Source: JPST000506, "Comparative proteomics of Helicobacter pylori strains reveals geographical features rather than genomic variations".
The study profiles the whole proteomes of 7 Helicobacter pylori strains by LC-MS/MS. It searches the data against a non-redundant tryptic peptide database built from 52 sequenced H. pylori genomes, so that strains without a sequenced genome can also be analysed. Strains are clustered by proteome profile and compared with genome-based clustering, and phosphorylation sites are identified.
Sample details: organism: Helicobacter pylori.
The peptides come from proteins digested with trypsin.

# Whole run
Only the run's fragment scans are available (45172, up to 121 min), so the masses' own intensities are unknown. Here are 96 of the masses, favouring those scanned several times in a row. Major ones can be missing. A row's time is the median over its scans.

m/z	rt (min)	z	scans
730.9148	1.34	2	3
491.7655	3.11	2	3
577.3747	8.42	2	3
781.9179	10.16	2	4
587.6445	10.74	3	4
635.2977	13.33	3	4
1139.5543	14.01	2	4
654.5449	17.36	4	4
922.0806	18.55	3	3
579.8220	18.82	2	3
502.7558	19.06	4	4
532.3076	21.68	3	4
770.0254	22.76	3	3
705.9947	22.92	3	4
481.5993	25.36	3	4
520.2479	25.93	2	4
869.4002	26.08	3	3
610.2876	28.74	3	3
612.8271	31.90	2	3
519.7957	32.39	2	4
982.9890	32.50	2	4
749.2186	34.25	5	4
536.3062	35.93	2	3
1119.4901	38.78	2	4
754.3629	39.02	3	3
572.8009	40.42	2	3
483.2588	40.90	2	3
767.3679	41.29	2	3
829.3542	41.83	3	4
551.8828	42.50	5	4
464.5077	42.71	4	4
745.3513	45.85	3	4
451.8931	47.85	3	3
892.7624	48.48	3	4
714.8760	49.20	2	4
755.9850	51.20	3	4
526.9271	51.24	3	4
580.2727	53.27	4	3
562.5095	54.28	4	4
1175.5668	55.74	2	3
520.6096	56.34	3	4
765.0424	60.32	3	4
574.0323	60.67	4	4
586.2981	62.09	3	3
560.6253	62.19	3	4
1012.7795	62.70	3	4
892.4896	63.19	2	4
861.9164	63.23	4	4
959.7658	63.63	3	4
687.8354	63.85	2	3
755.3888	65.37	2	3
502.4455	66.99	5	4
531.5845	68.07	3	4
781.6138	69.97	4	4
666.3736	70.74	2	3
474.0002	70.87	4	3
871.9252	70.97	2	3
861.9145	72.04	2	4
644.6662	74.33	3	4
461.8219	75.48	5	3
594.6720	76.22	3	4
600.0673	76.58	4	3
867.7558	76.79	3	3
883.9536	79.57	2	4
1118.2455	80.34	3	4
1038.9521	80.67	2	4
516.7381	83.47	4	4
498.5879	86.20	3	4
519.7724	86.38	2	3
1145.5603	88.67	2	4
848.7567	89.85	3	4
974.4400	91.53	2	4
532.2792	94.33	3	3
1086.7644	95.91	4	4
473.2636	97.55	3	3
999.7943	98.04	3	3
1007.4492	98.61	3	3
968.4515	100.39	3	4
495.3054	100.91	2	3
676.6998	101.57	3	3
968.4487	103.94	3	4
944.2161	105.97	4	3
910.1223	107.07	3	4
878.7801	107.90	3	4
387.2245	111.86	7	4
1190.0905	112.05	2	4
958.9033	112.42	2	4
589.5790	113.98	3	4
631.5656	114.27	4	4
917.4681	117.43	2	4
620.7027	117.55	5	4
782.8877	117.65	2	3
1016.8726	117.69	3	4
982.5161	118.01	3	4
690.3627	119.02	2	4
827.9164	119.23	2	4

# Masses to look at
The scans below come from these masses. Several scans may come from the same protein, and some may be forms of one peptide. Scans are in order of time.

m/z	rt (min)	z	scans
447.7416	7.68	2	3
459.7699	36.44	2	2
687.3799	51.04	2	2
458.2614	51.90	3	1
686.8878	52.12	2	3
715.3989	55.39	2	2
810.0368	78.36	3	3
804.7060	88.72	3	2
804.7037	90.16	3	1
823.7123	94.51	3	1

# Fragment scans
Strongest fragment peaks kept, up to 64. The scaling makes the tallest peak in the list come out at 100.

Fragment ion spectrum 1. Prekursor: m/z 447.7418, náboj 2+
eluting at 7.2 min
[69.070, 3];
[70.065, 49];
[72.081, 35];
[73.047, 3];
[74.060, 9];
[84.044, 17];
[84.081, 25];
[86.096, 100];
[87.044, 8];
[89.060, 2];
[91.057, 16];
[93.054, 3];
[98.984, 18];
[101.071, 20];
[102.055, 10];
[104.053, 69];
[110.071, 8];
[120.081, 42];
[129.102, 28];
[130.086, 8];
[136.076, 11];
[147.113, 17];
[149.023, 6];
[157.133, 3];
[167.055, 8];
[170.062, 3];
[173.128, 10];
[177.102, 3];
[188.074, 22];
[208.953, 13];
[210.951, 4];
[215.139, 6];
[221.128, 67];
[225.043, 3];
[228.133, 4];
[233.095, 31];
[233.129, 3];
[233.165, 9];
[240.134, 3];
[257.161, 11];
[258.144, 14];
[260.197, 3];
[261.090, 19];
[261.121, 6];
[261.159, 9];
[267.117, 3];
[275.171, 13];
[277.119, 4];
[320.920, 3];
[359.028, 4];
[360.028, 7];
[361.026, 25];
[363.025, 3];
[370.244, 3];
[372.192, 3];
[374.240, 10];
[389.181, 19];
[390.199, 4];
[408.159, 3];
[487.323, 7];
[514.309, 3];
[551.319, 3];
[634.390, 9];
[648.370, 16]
Peaks accounted for: [(72.08, "immonium V"), (84.04, "immonium E-H2O"), (84.08, "immonium K-NH3"), (86.10, "immonium L/I"), (101.07, "immonium Q"), (102.06, "immonium E"), (104.05, "immonium M"), (120.08, "immonium F"), (129.10, "y1-H2O"), (130.09, "y1-NH3"), (147.11, "y1"), (228.13, "int. VQ"), (233.10, "a2"), (233.17, "int. FL-CO"), (257.16, "y2-H2O"), (258.14, "y2-NH3"), (261.09, "b2"), (261.16, "int. FL"), (275.17, "y2"), (277.12, "int. EF"), (372.19, "int. EFL-H2O"), (374.24, "y3"), (390.20, "int. EFL"), (408.16, "b3"), (487.32, "y4"), (634.39, "y5")]
Leading candidate: MEFLVQK
Probability correct: 0.99
Source protein: Large ribosomal subunit protein uL3 (rplC, P56031)

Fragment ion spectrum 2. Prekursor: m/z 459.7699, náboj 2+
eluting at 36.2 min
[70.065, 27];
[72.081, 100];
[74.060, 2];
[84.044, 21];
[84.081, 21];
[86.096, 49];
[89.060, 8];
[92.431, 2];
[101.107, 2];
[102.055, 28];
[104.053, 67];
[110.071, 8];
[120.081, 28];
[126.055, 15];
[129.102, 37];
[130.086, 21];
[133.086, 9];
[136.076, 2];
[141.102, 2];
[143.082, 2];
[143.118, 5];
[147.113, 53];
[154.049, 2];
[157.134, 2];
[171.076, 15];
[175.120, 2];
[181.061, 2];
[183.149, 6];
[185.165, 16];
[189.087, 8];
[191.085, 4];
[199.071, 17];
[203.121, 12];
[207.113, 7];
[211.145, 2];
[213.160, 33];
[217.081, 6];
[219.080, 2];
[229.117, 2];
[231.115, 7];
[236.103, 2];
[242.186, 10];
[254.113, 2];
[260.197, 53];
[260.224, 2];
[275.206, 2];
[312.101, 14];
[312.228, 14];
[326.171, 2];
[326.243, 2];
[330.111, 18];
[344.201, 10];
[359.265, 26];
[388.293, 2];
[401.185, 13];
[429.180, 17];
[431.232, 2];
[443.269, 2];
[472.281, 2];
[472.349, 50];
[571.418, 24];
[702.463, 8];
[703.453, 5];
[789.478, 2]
Peaks accounted for: [(72.08, "immonium V"), (84.04, "immonium E-H2O"), (84.08, "immonium K-NH3"), (86.10, "immonium L/I"), (101.11, "immonium K"), (102.06, "a1"), (104.05, "immonium M"), (129.10, "y1-H2O"), (130.09, "y1-NH3"), (147.11, "y1"), (185.17, "int. VL-CO"), (189.09, "a2"), (191.09, "int. SM-CO"), (199.07, "b2-H2O"), (203.12, "int. MV-CO"), (213.16, "int. VL"), (217.08, "b2"), (219.08, "int. SM"), (231.12, "int. MV"), (242.19, "y2-H2O"), (260.20, "y2"), (312.23, "int. VLV"), (326.24, "int. LVL"), (330.11, "b3-H2O"), (344.20, "int. MVL"), (359.27, "y3"), (429.18, "b4-H2O"), (431.23, "int. SMVL"), (443.27, "int. MVLV"), (472.35, "y4"), (571.42, "y5"), (702.46, "y6")]
Leading candidate: ESMVLVLK
Probability correct: 0.99
Source protein: Large ribosomal subunit protein uL3 (rplC, P56031)

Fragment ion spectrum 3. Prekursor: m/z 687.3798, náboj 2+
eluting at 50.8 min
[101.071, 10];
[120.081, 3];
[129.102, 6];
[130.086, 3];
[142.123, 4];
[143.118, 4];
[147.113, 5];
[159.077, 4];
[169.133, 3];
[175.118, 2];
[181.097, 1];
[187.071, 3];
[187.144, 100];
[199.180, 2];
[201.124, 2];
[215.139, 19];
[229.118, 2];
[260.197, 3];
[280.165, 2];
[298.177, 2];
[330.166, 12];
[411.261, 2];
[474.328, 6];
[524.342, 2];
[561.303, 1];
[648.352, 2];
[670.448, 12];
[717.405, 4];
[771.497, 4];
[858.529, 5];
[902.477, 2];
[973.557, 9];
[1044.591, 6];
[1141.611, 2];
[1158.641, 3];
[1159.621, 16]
Peaks accounted for: [(129.10, "y1-H2O"), (130.09, "y1-NH3"), (147.11, "y1"), (159.08, "int. DA-CO"), (187.07, "int. DA"), (187.14, "a2"), (201.12, "int. VT"), (215.14, "b2"), (229.12, "int. ID"), (260.20, "y2"), (280.17, "int. TPV-H2O"), (298.18, "int. TPV"), (330.17, "b3"), (411.26, "int. PVTL"), (474.33, "y4"), (524.34, "int. PVTLL"), (670.45, "y6"), (771.50, "y7"), (858.53, "y8"), (973.56, "y9"), (1044.59, "y10"), (1141.61, "y11-H2O"), (1159.62, "y11")]
Leading candidate: TIDAN[+0.9840]STPVTLLK
Probability correct: 0.99
Source protein: Large ribosomal subunit protein uL3 (rplC, P56031)

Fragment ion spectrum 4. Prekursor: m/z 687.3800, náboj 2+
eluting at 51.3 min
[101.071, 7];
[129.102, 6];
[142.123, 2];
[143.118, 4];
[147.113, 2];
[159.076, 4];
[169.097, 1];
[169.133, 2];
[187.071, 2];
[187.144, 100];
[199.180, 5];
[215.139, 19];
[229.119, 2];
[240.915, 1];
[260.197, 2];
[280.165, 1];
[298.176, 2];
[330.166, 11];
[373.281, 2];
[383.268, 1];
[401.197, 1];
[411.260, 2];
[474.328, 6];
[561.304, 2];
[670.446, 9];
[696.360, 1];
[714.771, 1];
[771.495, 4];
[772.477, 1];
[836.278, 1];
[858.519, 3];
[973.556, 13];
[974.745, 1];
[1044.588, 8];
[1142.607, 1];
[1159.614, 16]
Same precursor as scan 3. Recurring here: that scan's y2, y4, y6, y7, y8, y9, y10 and y11.
Peaks accounted for: [(129.10, "y1-H2O"), (147.11, "y1"), (159.08, "int. DA-CO"), (187.07, "int. DA"), (187.14, "a2"), (215.14, "b2"), (229.12, "int. ID"), (260.20, "y2"), (280.17, "int. TPV-H2O"), (298.18, "int. TPV"), (330.17, "b3"), (373.28, "y3"), (401.20, "b4"), (411.26, "int. PVTL"), (474.33, "y4"), (670.45, "y6"), (771.50, "y7"), (858.52, "y8"), (973.56, "y9"), (1044.59, "y10"), (1142.61, "y11-NH3"), (1159.61, "y11")]
Leading candidate: TIDAN[+0.9840]STPVTLLK
Probability correct: 0.99
Source protein: Large ribosomal subunit protein uL3 (rplC, P56031)

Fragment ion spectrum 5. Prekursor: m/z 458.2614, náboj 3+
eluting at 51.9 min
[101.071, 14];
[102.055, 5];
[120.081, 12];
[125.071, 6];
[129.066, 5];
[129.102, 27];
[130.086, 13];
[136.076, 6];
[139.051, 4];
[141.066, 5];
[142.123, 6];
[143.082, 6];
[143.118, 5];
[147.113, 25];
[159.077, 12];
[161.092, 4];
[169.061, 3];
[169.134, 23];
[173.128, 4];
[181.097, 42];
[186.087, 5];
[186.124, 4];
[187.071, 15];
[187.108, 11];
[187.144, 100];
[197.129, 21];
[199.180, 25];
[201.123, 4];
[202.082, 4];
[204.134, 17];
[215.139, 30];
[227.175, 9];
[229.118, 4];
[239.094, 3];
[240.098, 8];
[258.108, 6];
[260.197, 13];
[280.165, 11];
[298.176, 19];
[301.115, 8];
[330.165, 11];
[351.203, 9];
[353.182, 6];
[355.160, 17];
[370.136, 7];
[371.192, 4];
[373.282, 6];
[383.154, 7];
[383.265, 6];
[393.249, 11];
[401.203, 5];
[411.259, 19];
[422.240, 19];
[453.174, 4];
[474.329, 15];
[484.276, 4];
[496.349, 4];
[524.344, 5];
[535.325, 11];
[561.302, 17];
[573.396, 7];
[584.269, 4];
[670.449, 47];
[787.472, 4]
Compared with scan 3, the neutral mass is about 0.98 Da lighter. Shared peaks include scan 3's b2, b3, y1, y2, y4 and y6.
Peaks accounted for: [(129.10, "y1-H2O"), (130.09, "y1-NH3"), (147.11, "y1"), (187.14, "y3++"), (197.13, "b2-H2O"), (215.14, "b2"), (260.20, "y2"), (280.17, "int. TPV-H2O"), (298.18, "int. TPV"), (301.12, "int. DAN"), (330.17, "b3"), (373.28, "y3"), (401.20, "b4"), (411.26, "int. PVTL"), (474.33, "y4"), (524.34, "int. PVTLL"), (573.40, "y5"), (584.27, "b6-H2O"), (670.45, "y6")]
Leading candidate: TIDANSTPVTLLK
Probability correct: 0.99
Source protein: Large ribosomal subunit protein uL3 (rplC, P56031)

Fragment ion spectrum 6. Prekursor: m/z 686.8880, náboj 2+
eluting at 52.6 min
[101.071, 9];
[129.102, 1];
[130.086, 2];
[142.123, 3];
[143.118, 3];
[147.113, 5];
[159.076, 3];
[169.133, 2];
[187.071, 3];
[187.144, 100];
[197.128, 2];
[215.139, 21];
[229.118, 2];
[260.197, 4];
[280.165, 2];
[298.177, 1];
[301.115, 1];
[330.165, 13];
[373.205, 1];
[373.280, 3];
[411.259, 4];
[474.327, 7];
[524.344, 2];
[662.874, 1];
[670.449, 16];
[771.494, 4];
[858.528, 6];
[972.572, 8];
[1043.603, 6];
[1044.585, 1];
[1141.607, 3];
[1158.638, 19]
The same neutral mass as scan 5, at another charge. Recurring here: that scan's b2, b3, y1, y2, y3, y4 and y6.
Peaks accounted for: [(129.10, "y1-H2O"), (130.09, "y1-NH3"), (147.11, "y1"), (159.08, "int. DA-CO"), (187.07, "int. DA"), (187.14, "a2"), (197.13, "b2-H2O"), (215.14, "b2"), (229.12, "int. ID"), (260.20, "y2"), (280.17, "int. TPV-H2O"), (298.18, "int. TPV"), (301.12, "int. DAN"), (330.17, "b3"), (373.28, "y3"), (411.26, "int. PVTL"), (474.33, "y4"), (524.34, "int. PVTLL"), (670.45, "y6"), (771.49, "y7"), (858.53, "y8"), (972.57, "y9"), (1043.60, "y10"), (1141.61, "y11-NH3"), (1158.64, "y11")]
Leading candidate: TIDANSTPVTLLK
Probability correct: 0.99
Source protein: Large ribosomal subunit protein uL3 (rplC, P56031)

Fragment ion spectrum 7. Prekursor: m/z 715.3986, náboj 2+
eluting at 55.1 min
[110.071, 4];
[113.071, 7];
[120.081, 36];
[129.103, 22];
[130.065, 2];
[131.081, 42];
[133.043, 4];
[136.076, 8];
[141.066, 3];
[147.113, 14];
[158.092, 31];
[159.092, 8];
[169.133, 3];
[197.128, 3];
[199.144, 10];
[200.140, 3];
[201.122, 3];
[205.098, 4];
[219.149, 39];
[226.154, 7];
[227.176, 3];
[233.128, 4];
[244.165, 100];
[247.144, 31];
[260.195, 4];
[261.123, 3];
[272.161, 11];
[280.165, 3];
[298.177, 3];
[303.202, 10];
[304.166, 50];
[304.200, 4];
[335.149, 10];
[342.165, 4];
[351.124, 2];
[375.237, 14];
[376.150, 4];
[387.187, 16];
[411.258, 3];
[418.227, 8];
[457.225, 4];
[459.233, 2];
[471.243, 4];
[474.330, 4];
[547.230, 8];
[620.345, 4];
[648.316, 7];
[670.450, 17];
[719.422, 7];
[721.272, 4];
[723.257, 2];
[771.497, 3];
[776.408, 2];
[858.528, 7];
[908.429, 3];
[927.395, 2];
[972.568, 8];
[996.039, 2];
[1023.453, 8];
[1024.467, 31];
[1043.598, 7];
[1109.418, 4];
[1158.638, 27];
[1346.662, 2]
Against scan 5, this peptide measures about 57.02 Da heavier. Shared peaks include that scan's y1, y2, y4 and y6. Moved by the same mass: scan 5's b2 to 272.16, b3 to 387.19.
Peaks accounted for: [(129.10, "y1-H2O"), (131.08, "a1"), (147.11, "y1"), (244.17, "a2"), (260.20, "y2"), (272.16, "b2"), (280.17, "int. TPV-H2O"), (298.18, "int. TPV"), (387.19, "b3"), (411.26, "int. PVTL"), (474.33, "y4"), (670.45, "y6"), (771.50, "y7"), (858.53, "y8"), (972.57, "y9"), (1043.60, "y10"), (1158.64, "y11")]
Leading candidate: [+57.0215]-TIDANSTPVTLLK
Probability correct: 0.70
Also possible: none of these - 0.30
Source protein: Large ribosomal subunit protein uL3 (rplC, P56031), if the peptide is right

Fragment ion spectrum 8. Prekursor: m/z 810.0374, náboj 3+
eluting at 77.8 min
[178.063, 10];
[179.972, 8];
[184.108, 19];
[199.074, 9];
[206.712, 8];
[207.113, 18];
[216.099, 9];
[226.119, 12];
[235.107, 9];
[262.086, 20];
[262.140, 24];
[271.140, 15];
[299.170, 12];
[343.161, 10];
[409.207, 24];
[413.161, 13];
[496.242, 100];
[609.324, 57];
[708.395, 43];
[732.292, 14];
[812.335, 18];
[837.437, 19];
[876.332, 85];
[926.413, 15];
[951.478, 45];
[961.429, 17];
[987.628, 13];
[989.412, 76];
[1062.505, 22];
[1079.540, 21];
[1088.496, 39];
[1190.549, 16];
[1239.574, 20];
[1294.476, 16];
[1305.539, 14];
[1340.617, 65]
Peaks accounted for: [(207.11, "int. SF-CO"), (235.11, "int. SF"), (262.09, "int. TC[+57.0215]"), (262.14, "y2"), (343.16, "int. NEV"), (409.21, "y3"), (413.16, "b4"), (496.24, "y4"), (609.32, "y5"), (708.40, "y6"), (812.34, "b8-CH4SO"), (837.44, "y7"), (876.33, "b8"), (951.48, "y8"), (989.41, "b9"), (1062.51, "y9-NH3"), (1079.54, "y9"), (1088.50, "b10"), (1239.57, "y10"), (1340.62, "y11")]
Leading candidate: M[+15.9949]AGHYGNELVTC[+57.0215]QNEVLSFDK
Probability correct: 0.99
Source protein: Large ribosomal subunit protein uL3 (rplC, P56031)

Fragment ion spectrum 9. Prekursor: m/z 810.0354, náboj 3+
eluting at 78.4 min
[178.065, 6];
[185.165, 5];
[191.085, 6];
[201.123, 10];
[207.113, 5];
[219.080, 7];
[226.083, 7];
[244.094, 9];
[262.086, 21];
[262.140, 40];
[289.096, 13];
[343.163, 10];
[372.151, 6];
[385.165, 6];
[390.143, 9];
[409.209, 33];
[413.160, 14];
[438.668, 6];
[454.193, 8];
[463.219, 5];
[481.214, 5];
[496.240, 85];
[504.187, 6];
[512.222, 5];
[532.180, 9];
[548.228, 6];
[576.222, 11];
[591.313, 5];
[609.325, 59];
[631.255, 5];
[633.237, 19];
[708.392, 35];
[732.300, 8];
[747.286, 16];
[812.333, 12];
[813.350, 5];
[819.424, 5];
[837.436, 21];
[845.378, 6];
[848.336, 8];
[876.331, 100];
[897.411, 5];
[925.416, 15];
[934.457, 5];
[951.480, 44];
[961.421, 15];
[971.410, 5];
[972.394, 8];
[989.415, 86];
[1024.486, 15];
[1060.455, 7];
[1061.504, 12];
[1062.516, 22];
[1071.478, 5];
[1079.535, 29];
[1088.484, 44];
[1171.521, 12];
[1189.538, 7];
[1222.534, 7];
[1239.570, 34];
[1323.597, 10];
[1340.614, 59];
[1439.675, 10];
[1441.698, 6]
Same precursor as scan 8. Recurring here: scan 8's y4, y5, y6, y7, y8, y9, y10 and y11.
Peaks accounted for: [(191.09, "a2"), (201.12, "int. VT"), (219.08, "b2"), (226.08, "int. NE-H2O"), (244.09, "int. NE"), (262.09, "int. TC[+57.0215]"), (262.14, "y2"), (289.10, "int. C[+57.0215]Q"), (343.16, "int. NEV"), (372.15, "int. QNE"), (385.17, "a4"), (390.14, "int. TC[+57.0215]Q"), (409.21, "y3"), (413.16, "b4"), (438.67, "b8++"), (463.22, "int. LSFD"), (496.24, "y4"), (504.19, "int. TC[+57.0215]QN"), (512.22, "b5-CH4SO"), (532.18, "int. C[+57.0215]QNE"), (548.23, "a5"), (576.22, "b5"), (591.31, "y5-H2O"), (609.33, "y5"), (708.39, "y6"), (747.29, "b7"), (812.33, "b8-CH4SO"), (819.42, "y7-H2O"), (837.44, "y7"), (848.34, "a8"), (876.33, "b8"), (925.42, "b9-CH4SO"), (934.46, "y8-NH3"), (951.48, "y8"), (961.42, "a9"), (971.41, "b9-H2O"), (972.39, "b9-NH3"), (989.42, "b9"), (1024.49, "b10-CH4SO"), (1062.52, "y9-NH3"), (1079.54, "y9"), (1088.48, "b10"), (1171.52, "b11-H2O"), (1189.54, "b11"), (1222.53, "y10-NH3"), (1239.57, "y10"), (1323.60, "y11-NH3"), (1340.61, "y11"), (1439.68, "y12")]
Leading candidate: M[+15.9949]AGHYGNELVTC[+57.0215]QNEVLSFDK
Probability correct: 0.99
Source protein: Large ribosomal subunit protein uL3 (rplC, P56031)

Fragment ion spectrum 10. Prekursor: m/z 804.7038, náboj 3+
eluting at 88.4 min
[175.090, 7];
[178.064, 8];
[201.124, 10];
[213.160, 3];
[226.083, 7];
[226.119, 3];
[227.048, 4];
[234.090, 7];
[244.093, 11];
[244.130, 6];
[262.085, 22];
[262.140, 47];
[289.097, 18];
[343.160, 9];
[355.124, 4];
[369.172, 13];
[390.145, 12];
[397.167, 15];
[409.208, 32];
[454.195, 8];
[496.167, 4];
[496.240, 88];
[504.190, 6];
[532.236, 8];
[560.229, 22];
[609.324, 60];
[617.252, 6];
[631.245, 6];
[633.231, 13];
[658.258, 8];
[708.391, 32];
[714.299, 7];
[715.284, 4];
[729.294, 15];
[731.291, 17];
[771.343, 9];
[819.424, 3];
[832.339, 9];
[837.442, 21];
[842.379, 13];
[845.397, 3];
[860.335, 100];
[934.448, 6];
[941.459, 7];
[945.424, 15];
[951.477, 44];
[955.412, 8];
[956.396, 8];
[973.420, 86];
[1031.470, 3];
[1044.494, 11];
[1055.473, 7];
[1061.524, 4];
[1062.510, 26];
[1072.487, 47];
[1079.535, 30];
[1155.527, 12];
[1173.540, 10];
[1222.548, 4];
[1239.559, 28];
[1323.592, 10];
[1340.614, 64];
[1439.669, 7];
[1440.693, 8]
Against scan 9, the neutral mass is about 15.99 Da lighter. The peaks in common include scan 9's y4, y5, y6, y7, y8, y9, y10 and y11. Moved by the same mass: scan 9's b4 to 397.17, b5 to 560.23, b7 to 731.29, b8 to 860.34, b9 to 973.42.
Peaks accounted for: [(175.09, "a2"), (201.12, "int. VT"), (213.16, "int. LV"), (226.08, "int. NE-H2O"), (234.09, "int. TC[+57.0215]-CO"), (244.09, "int. NE"), (244.13, "y2-H2O"), (262.09, "int. TC[+57.0215]"), (262.14, "y2"), (289.10, "int. C[+57.0215]Q"), (343.16, "int. NEV"), (369.17, "a4"), (390.15, "int. TC[+57.0215]Q"), (397.17, "b4"), (409.21, "y3"), (496.24, "y4"), (504.19, "int. TC[+57.0215]QN"), (532.24, "a5"), (560.23, "b5"), (609.32, "y5"), (617.25, "b6"), (708.39, "y6"), (731.29, "b7"), (819.42, "y7-H2O"), (832.34, "a8"), (837.44, "y7"), (860.34, "b8"), (934.45, "y8-NH3"), (945.42, "a9"), (951.48, "y8"), (955.41, "b9-H2O"), (956.40, "b9-NH3"), (973.42, "b9"), (1044.49, "a10"), (1061.52, "y9-H2O"), (1062.51, "y9-NH3"), (1072.49, "b10"), (1079.54, "y9"), (1155.53, "b11-H2O"), (1173.54, "b11"), (1222.55, "y10-NH3"), (1239.56, "y10"), (1323.59, "y11-NH3"), (1340.61, "y11")]
Leading candidate: MAGHYGNELVTC[+57.0215]QNEVLSFDK
Probability correct: 0.99
Source protein: Large ribosomal subunit protein uL3 (rplC, P56031)

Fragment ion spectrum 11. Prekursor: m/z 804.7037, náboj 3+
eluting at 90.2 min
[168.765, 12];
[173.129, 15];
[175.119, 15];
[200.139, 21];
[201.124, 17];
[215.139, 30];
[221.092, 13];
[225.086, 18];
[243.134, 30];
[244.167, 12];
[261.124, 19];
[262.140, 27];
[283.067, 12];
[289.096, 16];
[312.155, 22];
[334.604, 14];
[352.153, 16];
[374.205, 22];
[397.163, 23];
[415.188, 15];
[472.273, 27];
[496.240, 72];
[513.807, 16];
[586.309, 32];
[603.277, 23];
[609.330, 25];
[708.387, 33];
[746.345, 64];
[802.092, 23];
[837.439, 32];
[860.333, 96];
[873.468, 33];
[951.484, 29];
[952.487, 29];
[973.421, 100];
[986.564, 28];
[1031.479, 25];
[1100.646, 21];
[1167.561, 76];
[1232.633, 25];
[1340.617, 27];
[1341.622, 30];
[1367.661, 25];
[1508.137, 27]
Same precursor as scan 10, but 2 min later. The peaks in common include that scan's b9, y2, y4, y5, y6, y7, y8 and y11.
Peaks accounted for: [(262.14, "y2"), (397.16, "b4"), (496.24, "y4"), (609.33, "y5"), (708.39, "y6"), (837.44, "y7"), (860.33, "b8"), (951.48, "y8"), (952.49, "y8 isotope"), (973.42, "b9"), (1340.62, "y11"), (1341.62, "y11 isotope")]
Leading candidate: MAGHYGNELVTC[+57.0215]QNEVLSFDK
Probability correct: 0.99
Source protein: Large ribosomal subunit protein uL3 (rplC, P56031)

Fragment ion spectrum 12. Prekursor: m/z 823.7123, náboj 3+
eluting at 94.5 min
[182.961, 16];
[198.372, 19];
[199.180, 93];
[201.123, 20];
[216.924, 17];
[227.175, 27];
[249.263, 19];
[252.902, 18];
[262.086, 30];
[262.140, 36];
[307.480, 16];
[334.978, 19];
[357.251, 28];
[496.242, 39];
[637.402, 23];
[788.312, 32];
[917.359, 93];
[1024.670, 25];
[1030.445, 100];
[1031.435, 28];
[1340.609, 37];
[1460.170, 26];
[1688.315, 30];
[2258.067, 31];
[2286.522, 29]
Peaks accounted for: [(262.14, "y2"), (496.24, "y4"), (788.31, "b7"), (917.36, "b8"), (1030.45, "b9"), (1340.61, "y11")]
Leading candidate: [+57.0215]-MAGHYGNELVTC[+57.0215]QNEVLSFDK
Probability correct: 0.20
Also possible: MAGH[+57.0215]YGNELVTC[+57.0215]QNEVLSFDK - 0.15; none of these - 0.65
The doubt is over which residue is modified.
Source protein: Large ribosomal subunit protein uL3 (rplC, P56031), if the peptide is right

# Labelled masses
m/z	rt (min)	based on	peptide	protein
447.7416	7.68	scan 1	MEFLVQK	rplC
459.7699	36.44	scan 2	ESMVLVLK	rplC
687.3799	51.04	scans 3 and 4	TIDAN[+0.9840]STPVTLLK	rplC
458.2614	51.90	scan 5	TIDANSTPVTLLK	rplC
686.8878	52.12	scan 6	TIDANSTPVTLLK	rplC
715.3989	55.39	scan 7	[+57.0215]-TIDANSTPVTLLK (uncertain)	rplC, if the peptide is right
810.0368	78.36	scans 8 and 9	M[+15.9949]AGHYGNELVTC[+57.0215]QNEVLSFDK	rplC
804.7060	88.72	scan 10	MAGHYGNELVTC[+57.0215]QNEVLSFDK	rplC
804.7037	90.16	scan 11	MAGHYGNELVTC[+57.0215]QNEVLSFDK	rplC
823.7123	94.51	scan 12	[+57.0215]-MAGHYGNELVTC[+57.0215]QNEVLSFDK (only a guess)	rplC, if the peptide is right

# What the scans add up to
- Scans 1, 2, 3, 4, 5, 6, 8, 9, 10 and 11: 4 peptides of Large ribosomal subunit protein uL3 (rplC, P56031). These scans cover residues 1-7, 13-25 and 147-175 of its 191 residues. Scans 7 and 12 may belong here too.